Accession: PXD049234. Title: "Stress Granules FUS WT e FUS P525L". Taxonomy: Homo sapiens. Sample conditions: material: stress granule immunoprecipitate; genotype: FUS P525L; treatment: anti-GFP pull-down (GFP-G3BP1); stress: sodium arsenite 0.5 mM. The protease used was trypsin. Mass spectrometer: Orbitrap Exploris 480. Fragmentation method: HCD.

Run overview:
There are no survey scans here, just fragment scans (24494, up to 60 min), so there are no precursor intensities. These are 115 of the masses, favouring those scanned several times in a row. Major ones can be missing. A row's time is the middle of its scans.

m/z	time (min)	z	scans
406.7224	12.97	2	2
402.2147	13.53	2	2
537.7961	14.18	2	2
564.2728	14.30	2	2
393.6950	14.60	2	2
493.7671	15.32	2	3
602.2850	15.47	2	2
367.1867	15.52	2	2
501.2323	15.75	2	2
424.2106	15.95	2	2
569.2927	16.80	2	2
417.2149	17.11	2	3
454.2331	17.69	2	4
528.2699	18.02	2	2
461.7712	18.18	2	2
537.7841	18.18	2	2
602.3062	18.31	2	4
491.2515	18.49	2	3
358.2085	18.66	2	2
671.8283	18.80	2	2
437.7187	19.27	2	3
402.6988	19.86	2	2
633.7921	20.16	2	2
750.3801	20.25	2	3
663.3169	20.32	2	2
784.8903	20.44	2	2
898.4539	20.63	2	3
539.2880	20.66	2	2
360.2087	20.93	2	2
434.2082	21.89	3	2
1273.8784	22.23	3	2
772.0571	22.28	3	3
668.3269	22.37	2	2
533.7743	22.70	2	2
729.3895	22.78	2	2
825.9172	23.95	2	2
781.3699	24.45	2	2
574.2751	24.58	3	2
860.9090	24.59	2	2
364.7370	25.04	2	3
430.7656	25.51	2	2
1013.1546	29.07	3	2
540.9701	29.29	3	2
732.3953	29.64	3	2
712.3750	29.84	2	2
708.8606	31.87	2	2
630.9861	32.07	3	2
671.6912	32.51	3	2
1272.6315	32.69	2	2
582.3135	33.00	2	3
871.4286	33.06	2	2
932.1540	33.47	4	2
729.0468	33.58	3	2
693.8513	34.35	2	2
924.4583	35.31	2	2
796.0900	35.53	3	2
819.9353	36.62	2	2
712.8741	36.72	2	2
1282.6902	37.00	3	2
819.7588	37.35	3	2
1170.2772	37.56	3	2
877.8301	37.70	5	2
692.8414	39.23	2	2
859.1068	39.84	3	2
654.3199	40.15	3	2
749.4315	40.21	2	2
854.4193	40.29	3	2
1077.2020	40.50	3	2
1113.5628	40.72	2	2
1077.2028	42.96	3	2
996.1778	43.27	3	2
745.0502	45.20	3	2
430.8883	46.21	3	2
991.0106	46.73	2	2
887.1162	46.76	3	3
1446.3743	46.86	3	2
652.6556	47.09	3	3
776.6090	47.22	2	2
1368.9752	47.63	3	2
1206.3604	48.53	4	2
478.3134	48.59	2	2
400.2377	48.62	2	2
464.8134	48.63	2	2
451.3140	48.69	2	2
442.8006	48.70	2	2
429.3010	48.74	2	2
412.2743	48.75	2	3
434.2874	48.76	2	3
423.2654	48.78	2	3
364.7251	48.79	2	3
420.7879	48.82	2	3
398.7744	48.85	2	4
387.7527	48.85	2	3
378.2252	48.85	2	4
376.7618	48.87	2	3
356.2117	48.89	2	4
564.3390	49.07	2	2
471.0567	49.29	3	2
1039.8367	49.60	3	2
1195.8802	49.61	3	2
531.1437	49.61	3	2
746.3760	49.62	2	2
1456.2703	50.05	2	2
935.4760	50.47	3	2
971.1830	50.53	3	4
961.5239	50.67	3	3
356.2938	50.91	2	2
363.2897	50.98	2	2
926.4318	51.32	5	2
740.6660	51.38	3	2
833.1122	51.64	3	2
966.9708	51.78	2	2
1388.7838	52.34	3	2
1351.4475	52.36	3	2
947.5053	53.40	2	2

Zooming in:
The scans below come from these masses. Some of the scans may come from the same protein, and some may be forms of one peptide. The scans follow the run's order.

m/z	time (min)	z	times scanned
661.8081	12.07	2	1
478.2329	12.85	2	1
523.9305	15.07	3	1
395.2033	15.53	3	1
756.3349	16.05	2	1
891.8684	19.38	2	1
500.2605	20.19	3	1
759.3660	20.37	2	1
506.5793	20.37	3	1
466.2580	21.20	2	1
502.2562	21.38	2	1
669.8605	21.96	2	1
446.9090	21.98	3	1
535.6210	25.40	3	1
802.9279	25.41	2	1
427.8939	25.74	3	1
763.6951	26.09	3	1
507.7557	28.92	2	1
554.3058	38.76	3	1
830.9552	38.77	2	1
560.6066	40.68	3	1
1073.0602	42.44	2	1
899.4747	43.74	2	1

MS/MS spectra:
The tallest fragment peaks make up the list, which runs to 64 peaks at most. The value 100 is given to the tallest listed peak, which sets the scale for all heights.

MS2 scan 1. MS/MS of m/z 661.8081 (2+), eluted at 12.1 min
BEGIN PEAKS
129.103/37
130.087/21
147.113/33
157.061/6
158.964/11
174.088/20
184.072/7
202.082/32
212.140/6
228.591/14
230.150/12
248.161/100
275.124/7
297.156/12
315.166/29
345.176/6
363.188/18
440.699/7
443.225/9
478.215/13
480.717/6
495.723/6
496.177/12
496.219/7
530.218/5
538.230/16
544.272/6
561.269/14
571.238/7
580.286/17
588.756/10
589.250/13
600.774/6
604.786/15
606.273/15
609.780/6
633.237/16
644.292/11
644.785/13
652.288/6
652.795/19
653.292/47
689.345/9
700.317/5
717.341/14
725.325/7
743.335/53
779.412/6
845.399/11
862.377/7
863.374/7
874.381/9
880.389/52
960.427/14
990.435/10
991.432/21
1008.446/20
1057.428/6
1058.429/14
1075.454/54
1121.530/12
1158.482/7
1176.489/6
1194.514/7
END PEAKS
Top candidate: NSLQHHQDDTK (very strong, 99%)
Matched peaks:
y1-H2O: 129.103
y1-NH3: 130.087
y1: 147.113
a2: 174.088
b2-H2O: 184.072
b2: 202.082
y2-H2O: 230.150
y2: 248.161
int. HH: 275.124
b3-H2O: 297.156
b3: 315.166
y3-H2O: 345.176
y3: 363.188
y7²⁺: 440.699
b4: 443.225
y4: 478.215
b8²⁺: 480.717
y8-H2O²⁺: 495.723
int. HQDD: 496.177
y8-NH3²⁺: 496.219
b9²⁺: 538.230
y9²⁺: 561.269
b5: 580.286
b10²⁺: 588.756
y5-NH3: 589.250
y10²⁺: 604.786
y5: 606.273
p-H2O²⁺: 652.795
p-NH3²⁺: 653.292
a6: 689.345
b6-NH3: 700.317
b6: 717.341
y6-H2O: 725.325
y6: 743.335
b7: 845.399
y7-H2O: 862.377
y7-H2O M+1: 863.374
y7: 880.389
b8: 960.427
y8-H2O: 990.435
y8-NH3: 991.432
y8: 1008.446
b9-NH3: 1058.429
b9: 1075.454
y9: 1121.530
b10-H2O: 1158.482

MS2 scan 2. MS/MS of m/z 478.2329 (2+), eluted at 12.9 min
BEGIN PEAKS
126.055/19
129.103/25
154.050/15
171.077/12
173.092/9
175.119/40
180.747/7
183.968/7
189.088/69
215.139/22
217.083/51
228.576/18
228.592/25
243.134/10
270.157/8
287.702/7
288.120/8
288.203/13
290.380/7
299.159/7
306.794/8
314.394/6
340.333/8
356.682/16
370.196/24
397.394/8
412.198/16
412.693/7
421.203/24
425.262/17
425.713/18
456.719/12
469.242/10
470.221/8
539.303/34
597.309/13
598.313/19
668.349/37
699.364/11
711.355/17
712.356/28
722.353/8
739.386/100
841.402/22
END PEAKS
Top candidate: SEAENHIR (very strong, 99%)
Matched peaks:
y1: 175.119
a2: 189.088
b2: 217.083
y4²⁺: 270.157
b3: 288.120
y2: 288.203
y6²⁺: 370.196
y3: 425.262
y7-H2O²⁺: 425.713
y4: 539.303
y5: 668.349
y6-NH3: 722.353
y6: 739.386

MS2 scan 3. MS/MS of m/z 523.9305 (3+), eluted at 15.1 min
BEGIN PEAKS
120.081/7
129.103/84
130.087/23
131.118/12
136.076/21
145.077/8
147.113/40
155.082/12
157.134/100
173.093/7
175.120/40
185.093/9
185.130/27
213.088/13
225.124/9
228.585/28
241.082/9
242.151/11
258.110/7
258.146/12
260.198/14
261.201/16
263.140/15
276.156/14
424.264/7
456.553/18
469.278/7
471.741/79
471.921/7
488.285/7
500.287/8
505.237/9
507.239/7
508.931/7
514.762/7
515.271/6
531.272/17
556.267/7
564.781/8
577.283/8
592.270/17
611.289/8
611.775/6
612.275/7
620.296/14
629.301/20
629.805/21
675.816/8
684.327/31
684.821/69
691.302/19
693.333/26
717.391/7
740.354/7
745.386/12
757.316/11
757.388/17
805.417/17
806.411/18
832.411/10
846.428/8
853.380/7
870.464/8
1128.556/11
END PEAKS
Top candidate: ALQEEELHSKEEK (very strong, 99%)
Matched peaks:
y1-H2O: 129.103
y1-NH3: 130.087
y1: 147.113
a2: 157.134
b2: 185.130
y2-H2O: 258.146
y2: 276.156
y9-NH3²⁺: 556.267
y9²⁺: 564.781
y10-H2O²⁺: 620.296
y10²⁺: 629.301
y10²⁺ M+1: 629.805
y11-H2O²⁺: 684.327
y11-NH3²⁺: 684.821
y11²⁺: 693.333
y6-NH3: 740.354
y6: 757.388
y7: 870.464
y9: 1128.556

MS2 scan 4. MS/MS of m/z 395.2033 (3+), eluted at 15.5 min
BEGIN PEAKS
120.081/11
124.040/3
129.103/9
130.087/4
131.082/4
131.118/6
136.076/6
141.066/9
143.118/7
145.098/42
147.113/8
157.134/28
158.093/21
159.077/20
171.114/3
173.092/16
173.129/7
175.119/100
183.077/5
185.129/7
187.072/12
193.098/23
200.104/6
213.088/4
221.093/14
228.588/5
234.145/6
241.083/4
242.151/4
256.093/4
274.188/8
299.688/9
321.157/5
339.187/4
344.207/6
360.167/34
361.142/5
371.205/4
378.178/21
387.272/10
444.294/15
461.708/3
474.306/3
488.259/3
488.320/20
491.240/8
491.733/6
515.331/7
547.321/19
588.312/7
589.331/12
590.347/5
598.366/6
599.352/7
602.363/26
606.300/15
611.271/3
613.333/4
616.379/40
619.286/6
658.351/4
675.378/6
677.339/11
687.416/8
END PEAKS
Compared with scan 3, this peptide measures about 386.18 Da lighter. Recurring here: scan 3's b2 and y1. Shifted by that mass: scan 3's y6 to 371.205 (y3 here).
Top candidate: ALQEEELHSK (strong, 90%)
Matched peaks:
y1-H2O: 129.103
y1-NH3: 130.087
y1: 147.113
a2: 157.134
b2: 185.129
y2: 234.145
y3: 371.205
y8-H2O²⁺: 491.240
y8-NH3²⁺: 491.733
y5: 613.333

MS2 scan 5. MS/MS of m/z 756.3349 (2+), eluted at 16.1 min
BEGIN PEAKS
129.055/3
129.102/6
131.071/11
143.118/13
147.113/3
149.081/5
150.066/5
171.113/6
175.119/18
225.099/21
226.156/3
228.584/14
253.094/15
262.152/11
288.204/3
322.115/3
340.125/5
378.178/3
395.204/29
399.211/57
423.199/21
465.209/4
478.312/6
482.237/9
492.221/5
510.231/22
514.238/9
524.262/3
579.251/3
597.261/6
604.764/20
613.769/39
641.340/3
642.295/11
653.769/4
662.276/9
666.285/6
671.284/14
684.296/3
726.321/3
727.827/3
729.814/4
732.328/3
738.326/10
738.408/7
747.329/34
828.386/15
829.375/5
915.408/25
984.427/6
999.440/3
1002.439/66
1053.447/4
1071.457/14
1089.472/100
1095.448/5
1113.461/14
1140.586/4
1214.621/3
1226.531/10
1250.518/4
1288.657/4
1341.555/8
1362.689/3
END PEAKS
Top candidate: GLDHSSSWQDHSR (very strong, 99%)
Matched peaks:
a2: 143.118
b2: 171.113
y1: 175.119
int. HS: 225.099
int. DH: 253.094
y2: 262.152
int. DHS-H2O: 322.115
int. DHS: 340.125
a4: 395.204
y3: 399.211
b4: 423.199
a5: 482.237
b5-H2O: 492.221
b5: 510.231
y4: 514.238
b6-H2O: 579.251
b6: 597.261
y10-H2O²⁺: 604.764
y10²⁺: 613.769
y5: 642.295
y11-H2O²⁺: 662.276
b7-H2O: 666.285
y11²⁺: 671.284
b7: 684.296
y12²⁺: 727.827
p-H2O²⁺: 747.329
y7: 915.408
y8-H2O: 984.427
y8: 1002.439
y9-H2O: 1071.457
y9: 1089.472
b10-H2O: 1095.448
b10: 1113.461
y10: 1226.531
b11: 1250.518
y11: 1341.555

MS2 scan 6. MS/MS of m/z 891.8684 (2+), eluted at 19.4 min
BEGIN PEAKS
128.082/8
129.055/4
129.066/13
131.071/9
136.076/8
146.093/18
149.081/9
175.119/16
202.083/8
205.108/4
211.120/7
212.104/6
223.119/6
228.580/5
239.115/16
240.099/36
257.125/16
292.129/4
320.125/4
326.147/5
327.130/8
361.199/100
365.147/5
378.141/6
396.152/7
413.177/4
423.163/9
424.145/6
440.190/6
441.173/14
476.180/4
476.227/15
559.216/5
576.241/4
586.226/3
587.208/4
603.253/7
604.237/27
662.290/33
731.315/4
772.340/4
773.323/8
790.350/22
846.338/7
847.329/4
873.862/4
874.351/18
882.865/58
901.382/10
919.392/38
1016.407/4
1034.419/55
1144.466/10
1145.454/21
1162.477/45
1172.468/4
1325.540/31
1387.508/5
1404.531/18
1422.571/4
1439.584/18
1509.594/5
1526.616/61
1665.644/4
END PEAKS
Top candidate: QQSNYQDEQGEDWR (very strong, 99%)
Matched peaks:
immonium Y: 136.076
y1: 175.119
int. SN: 202.083
b2-H2O: 239.115
b2-NH3: 240.099
b2: 257.125
int. YQ: 292.129
b3-H2O: 326.147
b3-NH3: 327.130
y2: 361.199
int. SNY: 365.147
b4-H2O: 440.190
b4-NH3: 441.173
y3: 476.227
b5-H2O: 603.253
b5-NH3: 604.237
y5: 662.290
b6-H2O: 731.315
y6-H2O: 772.340
y6-NH3: 773.323
y6: 790.350
b7-H2O: 846.338
b7-NH3: 847.329
p-H2O²⁺: 882.865
y7-H2O: 901.382
y7: 919.392
y8-H2O: 1016.407
y8: 1034.419
y9-H2O: 1144.466
y9-NH3: 1145.454
y9: 1162.477
y10: 1325.540
b12-H2O: 1404.531
y11: 1439.584
y12-NH3: 1509.594
y12: 1526.616

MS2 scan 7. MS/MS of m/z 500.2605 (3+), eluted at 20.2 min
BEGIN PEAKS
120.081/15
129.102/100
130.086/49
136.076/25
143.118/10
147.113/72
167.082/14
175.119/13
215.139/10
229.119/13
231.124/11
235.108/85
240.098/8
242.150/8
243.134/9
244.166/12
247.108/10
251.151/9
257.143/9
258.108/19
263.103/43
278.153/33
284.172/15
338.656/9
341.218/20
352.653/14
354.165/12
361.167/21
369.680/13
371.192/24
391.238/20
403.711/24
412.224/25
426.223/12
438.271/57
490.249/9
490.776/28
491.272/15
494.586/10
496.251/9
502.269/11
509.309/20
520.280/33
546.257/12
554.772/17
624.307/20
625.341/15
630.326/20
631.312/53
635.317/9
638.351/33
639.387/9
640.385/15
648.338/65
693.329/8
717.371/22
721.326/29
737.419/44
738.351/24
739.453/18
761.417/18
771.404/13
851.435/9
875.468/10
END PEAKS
Top candidate: TKHEQNIQELMK (very strong, 99%)
Matched peaks:
y1-H2O: 129.102
y1-NH3: 130.086
y1: 147.113
int. EL-CO: 215.139
int. EQ-H2O: 240.098
int. IQ: 242.150
int. EL: 243.134
int. EQ: 258.108
y2: 278.153
b6-NH3²⁺: 361.167
b6²⁺: 369.680
int. IQE: 371.192
y3: 391.238
b7²⁺: 426.223
b8²⁺: 490.249
p-NH3³⁺: 494.586
b4: 496.251
y8²⁺: 502.269
y4: 520.280
b9-NH3²⁺: 546.257
b9²⁺: 554.772
b5: 624.307
y5-H2O: 630.326
y5-NH3: 631.312
y10²⁺: 635.317
y5: 648.338
b6-NH3: 721.326
b6: 738.351
y6: 761.417
b7: 851.435
y7: 875.468

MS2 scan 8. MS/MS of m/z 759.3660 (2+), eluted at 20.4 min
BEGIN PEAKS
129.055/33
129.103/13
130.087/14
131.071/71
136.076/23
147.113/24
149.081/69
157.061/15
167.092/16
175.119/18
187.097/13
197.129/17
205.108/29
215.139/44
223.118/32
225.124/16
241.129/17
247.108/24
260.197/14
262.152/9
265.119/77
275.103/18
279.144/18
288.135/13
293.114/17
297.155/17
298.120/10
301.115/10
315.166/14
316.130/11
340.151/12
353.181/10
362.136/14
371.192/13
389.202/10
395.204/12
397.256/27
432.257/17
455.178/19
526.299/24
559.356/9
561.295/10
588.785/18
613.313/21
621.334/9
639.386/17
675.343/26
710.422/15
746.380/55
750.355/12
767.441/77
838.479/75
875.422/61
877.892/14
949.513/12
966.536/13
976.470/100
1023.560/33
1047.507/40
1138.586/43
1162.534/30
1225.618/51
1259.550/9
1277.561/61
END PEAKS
Top candidate: EYSN[Deamidated]GQAGAIEHLK (very strong, 99%)
Matched peaks:
y1-H2O: 129.103
y1-NH3: 130.087
immonium Y: 136.076
y1: 147.113
y2: 260.197
a2: 265.119
b2-H2O: 275.103
b2: 293.114
int. N[Deamidated]GQ: 301.115
b3-H2O: 362.136
int. GAIE: 371.192
y3: 397.256
y4: 526.299
y12²⁺: 613.313
y5: 639.386
y6: 710.422
p-H2O²⁺: 750.355
y7: 767.441
y8: 838.479
y9-NH3: 949.513
y9: 966.536
y10: 1023.560
y11: 1138.586
y12: 1225.618

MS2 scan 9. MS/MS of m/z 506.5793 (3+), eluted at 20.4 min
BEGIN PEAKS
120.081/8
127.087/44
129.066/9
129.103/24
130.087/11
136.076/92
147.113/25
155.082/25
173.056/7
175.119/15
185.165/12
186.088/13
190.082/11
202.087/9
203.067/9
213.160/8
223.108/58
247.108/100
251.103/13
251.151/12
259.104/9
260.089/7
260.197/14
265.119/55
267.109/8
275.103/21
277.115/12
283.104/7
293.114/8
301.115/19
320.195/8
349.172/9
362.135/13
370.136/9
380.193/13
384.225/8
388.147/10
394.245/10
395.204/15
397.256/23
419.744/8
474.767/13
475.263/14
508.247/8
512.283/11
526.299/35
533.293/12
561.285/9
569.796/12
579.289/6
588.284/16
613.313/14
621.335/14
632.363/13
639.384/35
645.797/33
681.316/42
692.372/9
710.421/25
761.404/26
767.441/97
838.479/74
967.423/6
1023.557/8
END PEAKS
The same neutral mass as scan 8, at another charge and at about the same time. Shared peaks include scan 8's y3, y4, y5, y6, y7, y8, y10 and y12²⁺.
Top candidate: EYSN[Deamidated]GQAGAIEHLK (very strong, 99%)
Matched peaks:
int. AG: 129.066
y1-H2O: 129.103
y1-NH3: 130.087
immonium Y: 136.076
y1: 147.113
int. N[Deamidated]G: 173.056
int. GQ: 186.088
int. SN[Deamidated]: 203.067
int. YS-CO: 223.108
int. YS: 251.103
int. HL: 251.151
int. SN[Deamidated]G: 260.089
y2: 260.197
a2: 265.119
int. EH: 267.109
b2-H2O: 275.103
b2: 293.114
int. N[Deamidated]GQ: 301.115
y5²⁺: 320.195
b3-H2O: 362.135
int. IEH: 380.193
y7²⁺: 384.225
int. SN[Deamidated]GQ: 388.147
y3: 397.256
y8²⁺: 419.744
y9-H2O²⁺: 474.767
y9-NH3²⁺: 475.263
y10²⁺: 512.283
y4: 526.299
y11-NH3²⁺: 561.285
y11²⁺: 569.796
y12²⁺: 613.313
y5: 639.384
y6: 710.421
y7: 767.441
y8: 838.479
y10: 1023.557

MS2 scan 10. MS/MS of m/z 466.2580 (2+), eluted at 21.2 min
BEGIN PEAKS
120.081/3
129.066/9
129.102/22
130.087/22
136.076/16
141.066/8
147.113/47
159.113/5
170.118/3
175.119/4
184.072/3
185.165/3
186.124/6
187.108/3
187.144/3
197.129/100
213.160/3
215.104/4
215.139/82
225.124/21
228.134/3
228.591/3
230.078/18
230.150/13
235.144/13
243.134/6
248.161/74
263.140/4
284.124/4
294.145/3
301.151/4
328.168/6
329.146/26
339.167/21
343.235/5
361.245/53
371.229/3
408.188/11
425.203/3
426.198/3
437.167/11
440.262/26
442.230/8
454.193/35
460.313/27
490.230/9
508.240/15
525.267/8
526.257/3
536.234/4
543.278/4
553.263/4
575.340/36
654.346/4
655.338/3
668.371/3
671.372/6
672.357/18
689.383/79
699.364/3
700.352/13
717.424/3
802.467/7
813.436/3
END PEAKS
Top candidate: ELNDVLTK (very strong, 99%)
Matched peaks:
y1-H2O: 129.102
y1-NH3: 130.087
y1: 147.113
int. VL-CO: 185.165
int. DV-CO: 187.108
int. VL: 213.160
int. DV: 215.104
a2: 215.139
b2-H2O: 225.124
int. LN: 228.134
int. ND: 230.078
y2-H2O: 230.150
b2: 243.134
y2: 248.161
int. NDV: 329.146
b3-H2O: 339.167
y3-H2O: 343.235
y3: 361.245
int. LNDV: 442.230
b4-H2O: 454.193
y4: 460.313
b5-H2O: 553.263
y5: 575.340
y6-H2O: 671.372
y6-NH3: 672.357
y6: 689.383
y7: 802.467

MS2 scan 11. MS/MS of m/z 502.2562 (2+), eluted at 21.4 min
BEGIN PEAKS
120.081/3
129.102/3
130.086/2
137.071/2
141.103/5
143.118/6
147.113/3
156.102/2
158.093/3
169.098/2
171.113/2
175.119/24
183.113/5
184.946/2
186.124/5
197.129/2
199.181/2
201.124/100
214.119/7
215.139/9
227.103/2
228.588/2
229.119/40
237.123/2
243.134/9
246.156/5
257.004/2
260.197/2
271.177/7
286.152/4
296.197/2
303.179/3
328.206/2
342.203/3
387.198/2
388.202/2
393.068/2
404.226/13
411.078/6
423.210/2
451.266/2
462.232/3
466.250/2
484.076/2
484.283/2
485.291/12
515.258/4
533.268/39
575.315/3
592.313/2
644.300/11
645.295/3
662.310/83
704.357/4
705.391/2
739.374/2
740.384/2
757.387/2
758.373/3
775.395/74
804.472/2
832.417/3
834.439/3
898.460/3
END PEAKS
Top candidate: DLLEETQR (very strong, 99%)
Matched peaks:
y1-NH3: 158.093
y1: 175.119
a2: 201.124
int. LE-CO: 215.139
b2: 229.119
int. LE: 243.134
y2-NH3: 286.152
y2: 303.179
b3: 342.203
y3-NH3: 387.198
y6²⁺: 388.202
y3: 404.226
y4-H2O: 515.258
y4: 533.268
y5-H2O: 644.300
y5: 662.310
y6-H2O: 757.387
y6-NH3: 758.373
y6: 775.395

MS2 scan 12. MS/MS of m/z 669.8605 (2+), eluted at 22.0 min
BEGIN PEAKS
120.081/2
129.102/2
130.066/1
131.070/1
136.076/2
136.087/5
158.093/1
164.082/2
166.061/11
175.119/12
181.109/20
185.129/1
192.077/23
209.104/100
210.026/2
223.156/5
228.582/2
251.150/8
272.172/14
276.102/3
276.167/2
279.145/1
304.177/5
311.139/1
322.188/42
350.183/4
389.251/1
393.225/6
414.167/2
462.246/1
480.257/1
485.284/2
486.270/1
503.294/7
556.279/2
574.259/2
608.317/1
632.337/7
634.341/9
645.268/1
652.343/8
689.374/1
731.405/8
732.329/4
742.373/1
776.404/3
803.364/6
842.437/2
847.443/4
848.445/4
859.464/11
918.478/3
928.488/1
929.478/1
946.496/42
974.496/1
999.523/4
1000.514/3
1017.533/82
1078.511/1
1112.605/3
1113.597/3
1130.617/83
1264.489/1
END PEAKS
Top candidate: AHLASQVENLTR (very strong, 99%)
Matched peaks:
y1-NH3: 158.093
y1: 175.119
a2: 181.109
int. LA: 185.129
b2: 209.104
int. HL-CO: 223.156
int. HL: 251.150
y2: 276.167
b3-H2O: 304.177
b3: 322.188
y3: 389.251
b4: 393.225
b5-H2O: 462.246
b5: 480.257
y4-H2O: 485.284
y4-NH3: 486.270
y4: 503.294
b6: 608.317
y5: 632.337
y11²⁺: 634.341
b7-H2O: 689.374
y6: 731.405
y7-NH3: 842.437
y7: 859.464
y8-H2O: 928.488
y8-NH3: 929.478
y8: 946.496
y9-H2O: 999.523
y9-NH3: 1000.514
y9: 1017.533
y10-H2O: 1112.605
y10-NH3: 1113.597
y10: 1130.617

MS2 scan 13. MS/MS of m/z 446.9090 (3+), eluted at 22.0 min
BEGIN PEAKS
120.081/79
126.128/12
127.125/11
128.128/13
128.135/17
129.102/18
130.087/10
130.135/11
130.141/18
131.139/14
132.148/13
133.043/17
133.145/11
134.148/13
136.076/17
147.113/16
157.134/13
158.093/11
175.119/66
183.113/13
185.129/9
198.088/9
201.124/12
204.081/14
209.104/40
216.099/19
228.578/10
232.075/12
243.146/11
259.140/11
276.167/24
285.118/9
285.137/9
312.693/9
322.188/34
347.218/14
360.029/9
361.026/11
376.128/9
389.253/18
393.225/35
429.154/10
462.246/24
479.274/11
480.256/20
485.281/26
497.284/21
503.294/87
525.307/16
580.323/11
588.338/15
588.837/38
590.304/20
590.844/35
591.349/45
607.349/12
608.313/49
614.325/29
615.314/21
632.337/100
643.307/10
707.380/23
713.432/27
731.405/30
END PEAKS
Same neutral mass as scan 12, at another charge and at about the same time. Recurring here: that scan's b5, b6, y1, y2, y3, y4, y5 and y6.
Top candidate: AHLASQVENLTR (very strong, 99%)
Matched peaks:
int. LA-CO: 157.134
y1-NH3: 158.093
y1: 175.119
int. LA: 185.129
int. SQ-H2O: 198.088
b2: 209.104
int. SQ: 216.099
y4-H2O²⁺: 243.146
y2-NH3: 259.140
y2: 276.167
b3: 322.188
y3: 389.253
b4: 393.225
b5-H2O: 462.246
b5: 480.256
y4-H2O: 485.281
y4: 503.294
a6: 580.323
b6-H2O: 590.304
b6: 608.313
y5-H2O: 614.325
y5-NH3: 615.314
y5: 632.337
b7: 707.380
y6: 731.405

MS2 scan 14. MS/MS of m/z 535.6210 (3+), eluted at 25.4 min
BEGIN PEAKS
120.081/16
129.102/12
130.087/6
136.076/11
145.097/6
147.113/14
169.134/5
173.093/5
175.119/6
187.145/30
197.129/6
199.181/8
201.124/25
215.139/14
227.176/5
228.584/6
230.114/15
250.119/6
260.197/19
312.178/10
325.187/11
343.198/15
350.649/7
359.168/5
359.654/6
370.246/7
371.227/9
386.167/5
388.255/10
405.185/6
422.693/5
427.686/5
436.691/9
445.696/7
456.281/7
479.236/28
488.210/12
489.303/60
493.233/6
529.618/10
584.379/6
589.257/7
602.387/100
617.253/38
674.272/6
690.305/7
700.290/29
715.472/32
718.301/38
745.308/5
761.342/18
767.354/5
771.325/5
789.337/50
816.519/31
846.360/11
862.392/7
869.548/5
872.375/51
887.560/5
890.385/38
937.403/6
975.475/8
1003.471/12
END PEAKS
Top candidate: SRDEETATIITQLK (very strong, 99%)
Matched peaks:
y1-H2O: 129.102
y1-NH3: 130.087
int. TA-CO: 145.097
y1: 147.113
int. TA: 173.093
int. TI-CO: 187.145
int. TI-H2O: 197.129
int. II-CO: 199.181
int. TI: 215.139
int. II: 227.176
int. TQ: 230.114
y2: 260.197
int. ITQ-H2O: 325.187
int. ITQ: 343.198
b6-H2O²⁺: 350.649
b3: 359.168
b6²⁺: 359.654
y3-H2O: 370.246
y3-NH3: 371.227
b7-H2O²⁺: 386.167
y3: 388.255
b8-H2O²⁺: 436.691
b8²⁺: 445.696
int. IITQ: 456.281
b4: 488.210
y4: 489.303
b9-H2O²⁺: 493.233
p-H2O³⁺: 529.618
y5-H2O: 584.379
a5: 589.257
y5: 602.387
b5: 617.253
a6: 690.305
b6-H2O: 700.290
y6: 715.472
b6: 718.301
a7: 761.342
b7-H2O: 771.325
b7: 789.337
y7: 816.519
a8: 862.392
y8-H2O: 869.548
b8-H2O: 872.375
y8: 887.560
b8: 890.385
a9: 975.475
b9: 1003.471

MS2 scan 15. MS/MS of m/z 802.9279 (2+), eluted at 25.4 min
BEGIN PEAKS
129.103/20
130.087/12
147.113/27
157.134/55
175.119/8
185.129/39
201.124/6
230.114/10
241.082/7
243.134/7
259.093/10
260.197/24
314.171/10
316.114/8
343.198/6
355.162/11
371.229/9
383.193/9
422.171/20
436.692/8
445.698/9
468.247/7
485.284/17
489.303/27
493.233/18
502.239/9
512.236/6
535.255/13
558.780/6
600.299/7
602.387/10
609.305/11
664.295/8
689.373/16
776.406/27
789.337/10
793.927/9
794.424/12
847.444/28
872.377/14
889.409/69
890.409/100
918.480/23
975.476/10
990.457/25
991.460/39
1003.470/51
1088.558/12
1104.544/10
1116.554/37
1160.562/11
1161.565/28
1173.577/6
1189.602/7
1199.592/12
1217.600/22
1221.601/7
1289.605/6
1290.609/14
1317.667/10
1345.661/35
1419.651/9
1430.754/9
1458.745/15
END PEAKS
The same neutral mass as scan 14, at another charge and at about the same time. Shared peaks include that scan's b7, b8²⁺, b9, y1, y2, y4 and y5.
Top candidate: SRDEETATIITQLK (very strong, 99%)
Matched peaks:
y1-H2O: 129.103
y1-NH3: 130.087
y1: 147.113
y2: 260.197
int. ITQ: 343.198
y3-NH3: 371.229
b8-H2O²⁺: 436.692
b8²⁺: 445.698
y4: 489.303
b9-H2O²⁺: 493.233
b9²⁺: 502.239
b10²⁺: 558.780
b11-H2O²⁺: 600.299
y5: 602.387
b11²⁺: 609.305
b7: 789.337
p-H2O²⁺: 793.927
p-H2O²⁺ M+1: 794.424
b8-H2O: 872.377
a9: 975.476
b9: 1003.470
a10: 1088.558
b10: 1116.554
a11: 1189.602
b11-H2O: 1199.592
b11: 1217.600
a12: 1317.667
b12: 1345.661
a13: 1430.754
b13: 1458.745
Further peaks fit a co-eluting peptide: ALEEGLTPQEIC[Carbamidomethyl]DK [z=2] - b2 185.129, b3 314.171, y3 422.171, y4 535.255, y5 664.295, y7 889.409, y8 990.457, y10 1160.562, y11 1289.605

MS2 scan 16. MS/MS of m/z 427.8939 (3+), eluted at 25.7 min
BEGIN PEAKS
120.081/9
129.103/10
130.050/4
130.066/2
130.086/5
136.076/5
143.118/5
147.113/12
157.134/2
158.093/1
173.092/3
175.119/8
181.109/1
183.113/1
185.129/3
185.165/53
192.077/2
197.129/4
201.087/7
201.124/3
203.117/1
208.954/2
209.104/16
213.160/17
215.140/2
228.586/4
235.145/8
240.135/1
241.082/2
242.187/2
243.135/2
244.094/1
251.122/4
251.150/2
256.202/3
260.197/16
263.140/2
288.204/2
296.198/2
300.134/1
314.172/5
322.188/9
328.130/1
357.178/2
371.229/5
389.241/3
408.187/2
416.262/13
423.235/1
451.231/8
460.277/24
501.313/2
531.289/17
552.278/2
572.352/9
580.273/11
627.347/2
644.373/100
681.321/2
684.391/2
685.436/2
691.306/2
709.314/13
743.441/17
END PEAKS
Top candidate: AHLEEEIAELK (very strong, 99%)
Matched peaks:
y1-H2O: 129.103
y1-NH3: 130.086
y1: 147.113
a2: 181.109
b2: 209.104
y2-H2O: 242.187
y2: 260.197
int. EIA: 314.172
b3: 322.188
y3-H2O: 371.229
y3: 389.241
a4: 423.235
b4: 451.231
y4: 460.277
a5: 552.278
b5: 580.273
a6: 681.321
y6-H2O: 684.391
b6-H2O: 691.306
b6: 709.314

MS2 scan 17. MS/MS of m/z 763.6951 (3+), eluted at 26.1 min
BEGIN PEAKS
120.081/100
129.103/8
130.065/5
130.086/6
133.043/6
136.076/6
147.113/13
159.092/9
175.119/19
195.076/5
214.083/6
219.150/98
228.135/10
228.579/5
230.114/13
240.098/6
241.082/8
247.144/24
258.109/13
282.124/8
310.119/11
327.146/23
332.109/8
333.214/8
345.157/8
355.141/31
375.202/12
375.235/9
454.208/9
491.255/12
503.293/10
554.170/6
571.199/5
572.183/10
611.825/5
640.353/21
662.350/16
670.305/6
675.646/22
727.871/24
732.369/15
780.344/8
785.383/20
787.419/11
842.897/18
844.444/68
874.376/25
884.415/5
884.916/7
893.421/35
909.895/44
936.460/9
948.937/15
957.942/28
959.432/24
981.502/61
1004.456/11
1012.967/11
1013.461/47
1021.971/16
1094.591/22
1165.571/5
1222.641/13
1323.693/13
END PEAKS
Top candidate: FVQETDDMTQLHGFHQSLR (very strong, 99%)
Matched peaks:
immonium F: 120.081
y1: 175.119
a2: 219.150
int. VQ: 228.135
int. TQ: 230.114
int. QE-H2O: 240.098
b2: 247.144
int. QE: 258.109
int. TDD: 332.109
b3: 375.202
y3: 375.235
y8²⁺: 491.255
y4: 503.293
y10²⁺: 611.825
y5: 640.353
y11²⁺: 662.350
y12²⁺: 727.871
y13²⁺: 785.383
y6: 787.419
y14²⁺: 842.897
y7: 844.444
y15-H2O²⁺: 884.415
y15-NH3²⁺: 884.916
y15²⁺: 893.421
y8: 981.502
y17-H2O²⁺: 1012.967
y17-NH3²⁺: 1013.461
y17²⁺: 1021.971
y9: 1094.591
y10: 1222.641
y11: 1323.693

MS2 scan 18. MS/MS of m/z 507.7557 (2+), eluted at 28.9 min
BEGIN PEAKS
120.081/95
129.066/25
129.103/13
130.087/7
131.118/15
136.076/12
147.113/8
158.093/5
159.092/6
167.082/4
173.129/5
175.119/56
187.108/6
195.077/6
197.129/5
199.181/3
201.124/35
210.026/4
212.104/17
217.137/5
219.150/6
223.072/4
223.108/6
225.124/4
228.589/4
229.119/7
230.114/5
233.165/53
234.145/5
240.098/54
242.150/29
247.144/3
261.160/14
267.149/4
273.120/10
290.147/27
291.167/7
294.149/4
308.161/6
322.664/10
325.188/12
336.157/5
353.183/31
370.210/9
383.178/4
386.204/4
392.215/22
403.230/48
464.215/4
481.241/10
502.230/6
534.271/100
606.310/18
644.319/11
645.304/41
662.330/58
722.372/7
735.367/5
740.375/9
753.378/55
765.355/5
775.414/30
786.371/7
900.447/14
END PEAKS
Top candidate: [Gln->pyro-Glu]-QQLQMLDR (very strong, 99%)
Matched peaks:
y1-NH3: 158.093
y1: 175.119
int. LD-CO: 201.124
a2: 212.104
b2-NH3: 223.072
int. LD: 229.119
b2: 240.098
int. QL: 242.150
y2-NH3: 273.120
y2: 290.147
y5-H2O²⁺: 322.664
a3: 325.188
b3-NH3: 336.157
b3: 353.183
int. QLQ: 370.210
y3-NH3: 386.204
y3: 403.230
b4-NH3: 464.215
b4: 481.241
y4: 534.271
y5-H2O: 644.319
y5-NH3: 645.304
y5: 662.330
y6: 775.414
Further peaks fit a co-eluting peptide: LFFVDTGSK [z=2] - y1 147.113, y2 234.145, b2 261.160, y3 291.167, y4 392.215, y6 606.310, y7 753.378, y8 900.447

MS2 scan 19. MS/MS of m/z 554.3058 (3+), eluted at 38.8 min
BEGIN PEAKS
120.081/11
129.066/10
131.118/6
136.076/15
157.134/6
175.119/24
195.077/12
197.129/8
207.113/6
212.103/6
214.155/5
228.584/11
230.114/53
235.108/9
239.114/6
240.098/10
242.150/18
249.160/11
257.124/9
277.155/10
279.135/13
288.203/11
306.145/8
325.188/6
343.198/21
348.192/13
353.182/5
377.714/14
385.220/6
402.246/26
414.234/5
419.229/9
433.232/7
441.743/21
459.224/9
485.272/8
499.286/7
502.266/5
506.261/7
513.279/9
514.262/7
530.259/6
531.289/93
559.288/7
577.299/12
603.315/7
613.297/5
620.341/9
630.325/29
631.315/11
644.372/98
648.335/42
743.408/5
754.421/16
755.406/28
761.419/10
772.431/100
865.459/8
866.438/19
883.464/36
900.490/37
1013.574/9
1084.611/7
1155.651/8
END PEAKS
Top candidate: TQLYAALQQIENLR (very strong, 99%)
Matched peaks:
immonium Y: 136.076
y1: 175.119
int. YA-CO: 207.113
b2-H2O: 212.103
int. QL-CO: 214.155
b2: 230.114
int. YA: 235.108
int. QL: 242.150
int. LY-CO: 249.160
int. QQ: 257.124
int. LY: 277.155
y2: 288.203
int. YAA: 306.145
b3-H2O: 325.188
b3: 343.198
int. LYA: 348.192
y6-H2O²⁺: 377.714
y3-NH3: 385.220
y3: 402.246
int. LYAA: 419.229
y7-H2O²⁺: 441.743
b4: 506.261
y4-H2O: 513.279
y4-NH3: 514.262
y4: 531.289
b5-H2O: 559.288
b5: 577.299
a6: 620.341
b6-H2O: 630.325
b6-NH3: 631.315
y5: 644.372
b6: 648.335
b7-H2O: 743.408
y6-H2O: 754.421
y6-NH3: 755.406
b7: 761.419
y6: 772.431
y7-NH3: 883.464
y7: 900.490
y8: 1013.574
y9: 1084.611
y10: 1155.651

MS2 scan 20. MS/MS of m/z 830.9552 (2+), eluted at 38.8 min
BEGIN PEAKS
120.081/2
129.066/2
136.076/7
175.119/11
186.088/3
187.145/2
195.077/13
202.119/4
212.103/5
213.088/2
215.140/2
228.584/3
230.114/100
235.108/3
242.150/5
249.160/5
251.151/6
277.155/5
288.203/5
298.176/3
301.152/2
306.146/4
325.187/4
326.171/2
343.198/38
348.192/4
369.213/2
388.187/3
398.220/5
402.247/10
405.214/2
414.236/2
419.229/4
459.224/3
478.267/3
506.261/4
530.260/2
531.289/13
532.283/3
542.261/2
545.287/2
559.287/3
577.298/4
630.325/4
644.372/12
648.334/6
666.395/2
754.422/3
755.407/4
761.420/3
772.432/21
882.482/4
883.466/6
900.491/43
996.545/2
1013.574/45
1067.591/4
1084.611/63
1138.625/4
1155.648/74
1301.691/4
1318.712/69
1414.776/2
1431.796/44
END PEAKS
Same neutral mass as scan 19, at another charge and at about the same time. Shared peaks include scan 19's y3, y4, y5, y6, y7, y8, y9 and y10.
Top candidate: TQLYAALQQIENLR (very strong, 99%)
Matched peaks:
immonium Y: 136.076
y1: 175.119
a2: 202.119
b2-H2O: 212.103
b2-NH3: 213.088
b2: 230.114
int. YA: 235.108
int. QL: 242.150
int. LY-CO: 249.160
int. LY: 277.155
y2: 288.203
int. YAA: 306.146
b3-H2O: 325.187
b3-NH3: 326.171
b3: 343.198
int. LYA: 348.192
y3: 402.247
int. QLY: 405.214
int. LYAA: 419.229
a4: 478.267
b4: 506.261
y4: 531.289
b5-H2O: 559.287
b5: 577.298
b6-H2O: 630.325
y5: 644.372
b6: 648.334
y6-H2O: 754.422
y6-NH3: 755.407
b7: 761.420
y6: 772.432
y7-H2O: 882.482
y7-NH3: 883.466
y7: 900.491
y8-NH3: 996.545
y8: 1013.574
y9-NH3: 1067.591
y9: 1084.611
y10-NH3: 1138.625
y10: 1155.648
y11-NH3: 1301.691
y11: 1318.712
y12-NH3: 1414.776
y12: 1431.796

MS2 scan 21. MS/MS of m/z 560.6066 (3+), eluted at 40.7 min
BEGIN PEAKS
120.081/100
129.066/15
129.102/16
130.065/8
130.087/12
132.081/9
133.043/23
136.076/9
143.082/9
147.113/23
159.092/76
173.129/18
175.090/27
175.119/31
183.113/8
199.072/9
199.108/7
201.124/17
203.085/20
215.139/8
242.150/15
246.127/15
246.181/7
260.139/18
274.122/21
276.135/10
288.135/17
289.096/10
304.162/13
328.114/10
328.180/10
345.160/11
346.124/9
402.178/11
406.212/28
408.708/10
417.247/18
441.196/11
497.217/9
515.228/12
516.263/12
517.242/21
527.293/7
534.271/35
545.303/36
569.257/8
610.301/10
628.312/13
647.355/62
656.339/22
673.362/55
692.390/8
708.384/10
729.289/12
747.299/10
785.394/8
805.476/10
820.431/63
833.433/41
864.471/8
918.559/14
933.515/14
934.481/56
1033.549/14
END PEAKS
Top candidate: ESELQC[Carbamidomethyl]LFQQIER (very strong, 99%)
Matched peaks:
immonium F: 120.081
immonium C(cam): 133.043
y1: 175.119
b2-H2O: 199.072
y2: 304.162
b3-H2O: 328.114
y5-H2O²⁺: 328.180
b3: 346.124
int. LQC[Carbamidomethyl]: 402.178
y3: 417.247
b4-H2O: 441.196
y4-H2O: 527.293
y4: 545.303
b5-H2O: 569.257
y5-NH3: 656.339
y5: 673.362
b6-H2O: 729.289
b6: 747.299
y6: 820.431
y7: 933.515
Further peaks fit a co-eluting peptide: MAAASTLVTWLQC[Carbamidomethyl]VK [z=3] - y1 147.113, b2 203.085, y2 246.181, b3 274.122, b4 345.160, y3 406.212, y4 534.271, y5 647.355, y6 833.433, y7 934.481, y8 1033.549

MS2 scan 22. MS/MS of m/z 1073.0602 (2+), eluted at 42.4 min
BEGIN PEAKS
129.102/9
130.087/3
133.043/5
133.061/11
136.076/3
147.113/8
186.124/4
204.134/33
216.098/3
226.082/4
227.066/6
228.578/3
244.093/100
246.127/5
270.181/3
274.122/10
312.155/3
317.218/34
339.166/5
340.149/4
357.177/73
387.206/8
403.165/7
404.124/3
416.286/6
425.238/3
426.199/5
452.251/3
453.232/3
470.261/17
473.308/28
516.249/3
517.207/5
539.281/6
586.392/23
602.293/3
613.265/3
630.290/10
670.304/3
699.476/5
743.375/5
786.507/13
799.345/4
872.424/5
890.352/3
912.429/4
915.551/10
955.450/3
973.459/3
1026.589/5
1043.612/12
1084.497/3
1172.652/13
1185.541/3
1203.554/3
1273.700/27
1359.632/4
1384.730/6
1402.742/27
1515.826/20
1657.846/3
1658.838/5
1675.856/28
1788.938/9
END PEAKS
Top candidate: DQLLC[Carbamidomethyl]LETEQESILGVIGK (very strong, 99%)
Matched peaks:
y1-H2O: 129.102
y1-NH3: 130.087
immonium C(cam): 133.043
y1: 147.113
y2-H2O: 186.124
y2: 204.134
a2: 216.098
b2-H2O: 226.082
b2-NH3: 227.066
b2: 244.093
int. LC[Carbamidomethyl]-CO: 246.127
int. LGV: 270.181
int. LC[Carbamidomethyl]: 274.122
y3: 317.218
b3-H2O: 339.166
b3-NH3: 340.149
b3: 357.177
int. LLC[Carbamidomethyl]: 387.206
int. C[Carbamidomethyl]LE: 403.165
y4: 416.286
b4-H2O: 452.251
b4-NH3: 453.232
b4: 470.261
y5: 473.308
int. LC[Carbamidomethyl]LE: 516.249
y6: 586.392
a5: 602.293
b5-NH3: 613.265
b5: 630.290
y7: 699.476
b6: 743.375
y8: 786.507
b7: 872.424
y9: 915.551
b8-H2O: 955.450
b8: 973.459
y10-NH3: 1026.589
y10: 1043.612
b9-H2O: 1084.497
y11: 1172.652
y12: 1273.700
y13-H2O: 1384.730
y13: 1402.742
y14: 1515.826
y15-H2O: 1657.846
y15-NH3: 1658.838
y15: 1675.856
y16: 1788.938

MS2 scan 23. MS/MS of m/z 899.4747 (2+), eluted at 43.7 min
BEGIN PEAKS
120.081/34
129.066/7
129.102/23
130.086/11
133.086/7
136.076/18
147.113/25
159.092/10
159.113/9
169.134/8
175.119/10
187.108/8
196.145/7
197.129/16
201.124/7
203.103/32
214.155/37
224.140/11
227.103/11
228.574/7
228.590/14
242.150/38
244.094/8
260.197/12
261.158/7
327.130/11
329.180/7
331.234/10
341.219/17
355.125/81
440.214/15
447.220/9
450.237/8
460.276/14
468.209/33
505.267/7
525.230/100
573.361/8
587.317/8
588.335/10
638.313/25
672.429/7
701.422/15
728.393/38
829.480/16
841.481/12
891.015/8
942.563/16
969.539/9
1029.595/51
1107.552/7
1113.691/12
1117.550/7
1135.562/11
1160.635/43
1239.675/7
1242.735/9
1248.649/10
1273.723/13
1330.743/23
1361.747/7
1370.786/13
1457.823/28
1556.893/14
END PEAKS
Top candidate: [Gln->pyro-Glu]-QDQLGLMSLQLQEALK (very strong, 99%)
Matched peaks:
y1-H2O: 129.102
y1-NH3: 130.086
y1: 147.113
int. SL: 201.124
int. DQ: 244.094
y2: 260.197
a3: 327.130
int. SLQ: 329.180
y3: 331.234
b3: 355.125
a4: 440.214
y4: 460.276
b4: 468.209
b5: 525.230
y5: 588.335
b6: 638.313
y6: 701.422
y7: 829.480
y8: 942.563
y9: 1029.595
y10: 1160.635
y11: 1273.723
y12: 1330.743
Further peaks fit a co-eluting peptide: QLVSGAETLNLVAEILK [z=2] - b2 242.150, b3 341.219, y5 573.361, y6 672.429, y10 1113.691, y11 1242.735, y13 1370.786, y14 1457.823, y15 1556.893

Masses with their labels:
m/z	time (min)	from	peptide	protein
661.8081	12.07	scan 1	NSLQHHQDDTK	CEP128
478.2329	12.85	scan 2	SEAENHIR	CEP128
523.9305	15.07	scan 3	ALQEEELHSKEEK	CEP128
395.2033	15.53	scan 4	ALQEEELHSK	CEP128
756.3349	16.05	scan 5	GLDHSSSWQDHSR	CEP128
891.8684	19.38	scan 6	QQSNYQDEQGEDWR	CEP128
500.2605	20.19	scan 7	TKHEQNIQELMK	CEP128
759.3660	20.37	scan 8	EYSN[Deamidated]GQAGAIEHLK	CEP128
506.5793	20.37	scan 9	EYSN[Deamidated]GQAGAIEHLK	CEP128
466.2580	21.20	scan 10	ELNDVLTK	CEP128
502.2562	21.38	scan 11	DLLEETQR	CEP128
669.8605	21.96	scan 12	AHLASQVENLTR	CEP128
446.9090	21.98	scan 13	AHLASQVENLTR	CEP128
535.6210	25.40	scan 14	SRDEETATIITQLK	CEP128
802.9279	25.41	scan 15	SRDEETATIITQLK	CEP128
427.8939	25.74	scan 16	AHLEEEIAELK	CEP128
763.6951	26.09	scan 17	FVQETDDMTQLHGFHQSLR	CEP128
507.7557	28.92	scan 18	[Gln->pyro-Glu]-QQLQMLDR	CEP128
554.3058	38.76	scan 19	TQLYAALQQIENLR	CEP128
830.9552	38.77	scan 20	TQLYAALQQIENLR	CEP128
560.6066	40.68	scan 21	ESELQC[Carbamidomethyl]LFQQIER	CEP128
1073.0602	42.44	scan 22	DQLLC[Carbamidomethyl]LETEQESILGVIGK	CEP128
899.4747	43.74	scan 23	[Gln->pyro-Glu]-QDQLGLMSLQLQEALK	CEP128

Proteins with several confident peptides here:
- Scans 1, 2, 3, 4, 5, 6, 7, 8, 9, 10, 11, 12, 13, 14, 15, 16, 17, 18, 19, 20, 21, 22 and 23: 19 peptides of Centrosomal protein of 128 kDa (CEP128, Q6ZU80). These scans cover residues 67-80, 151-169, 242-257, 336-349, 396-407, 415-422, 530-543, 545-552, 554-566, 610-620, 674-687, 709-720, 727-734, 815-833, 910-922, 936-943, 1007-1017 and 1037-1049 of its 1094 residues.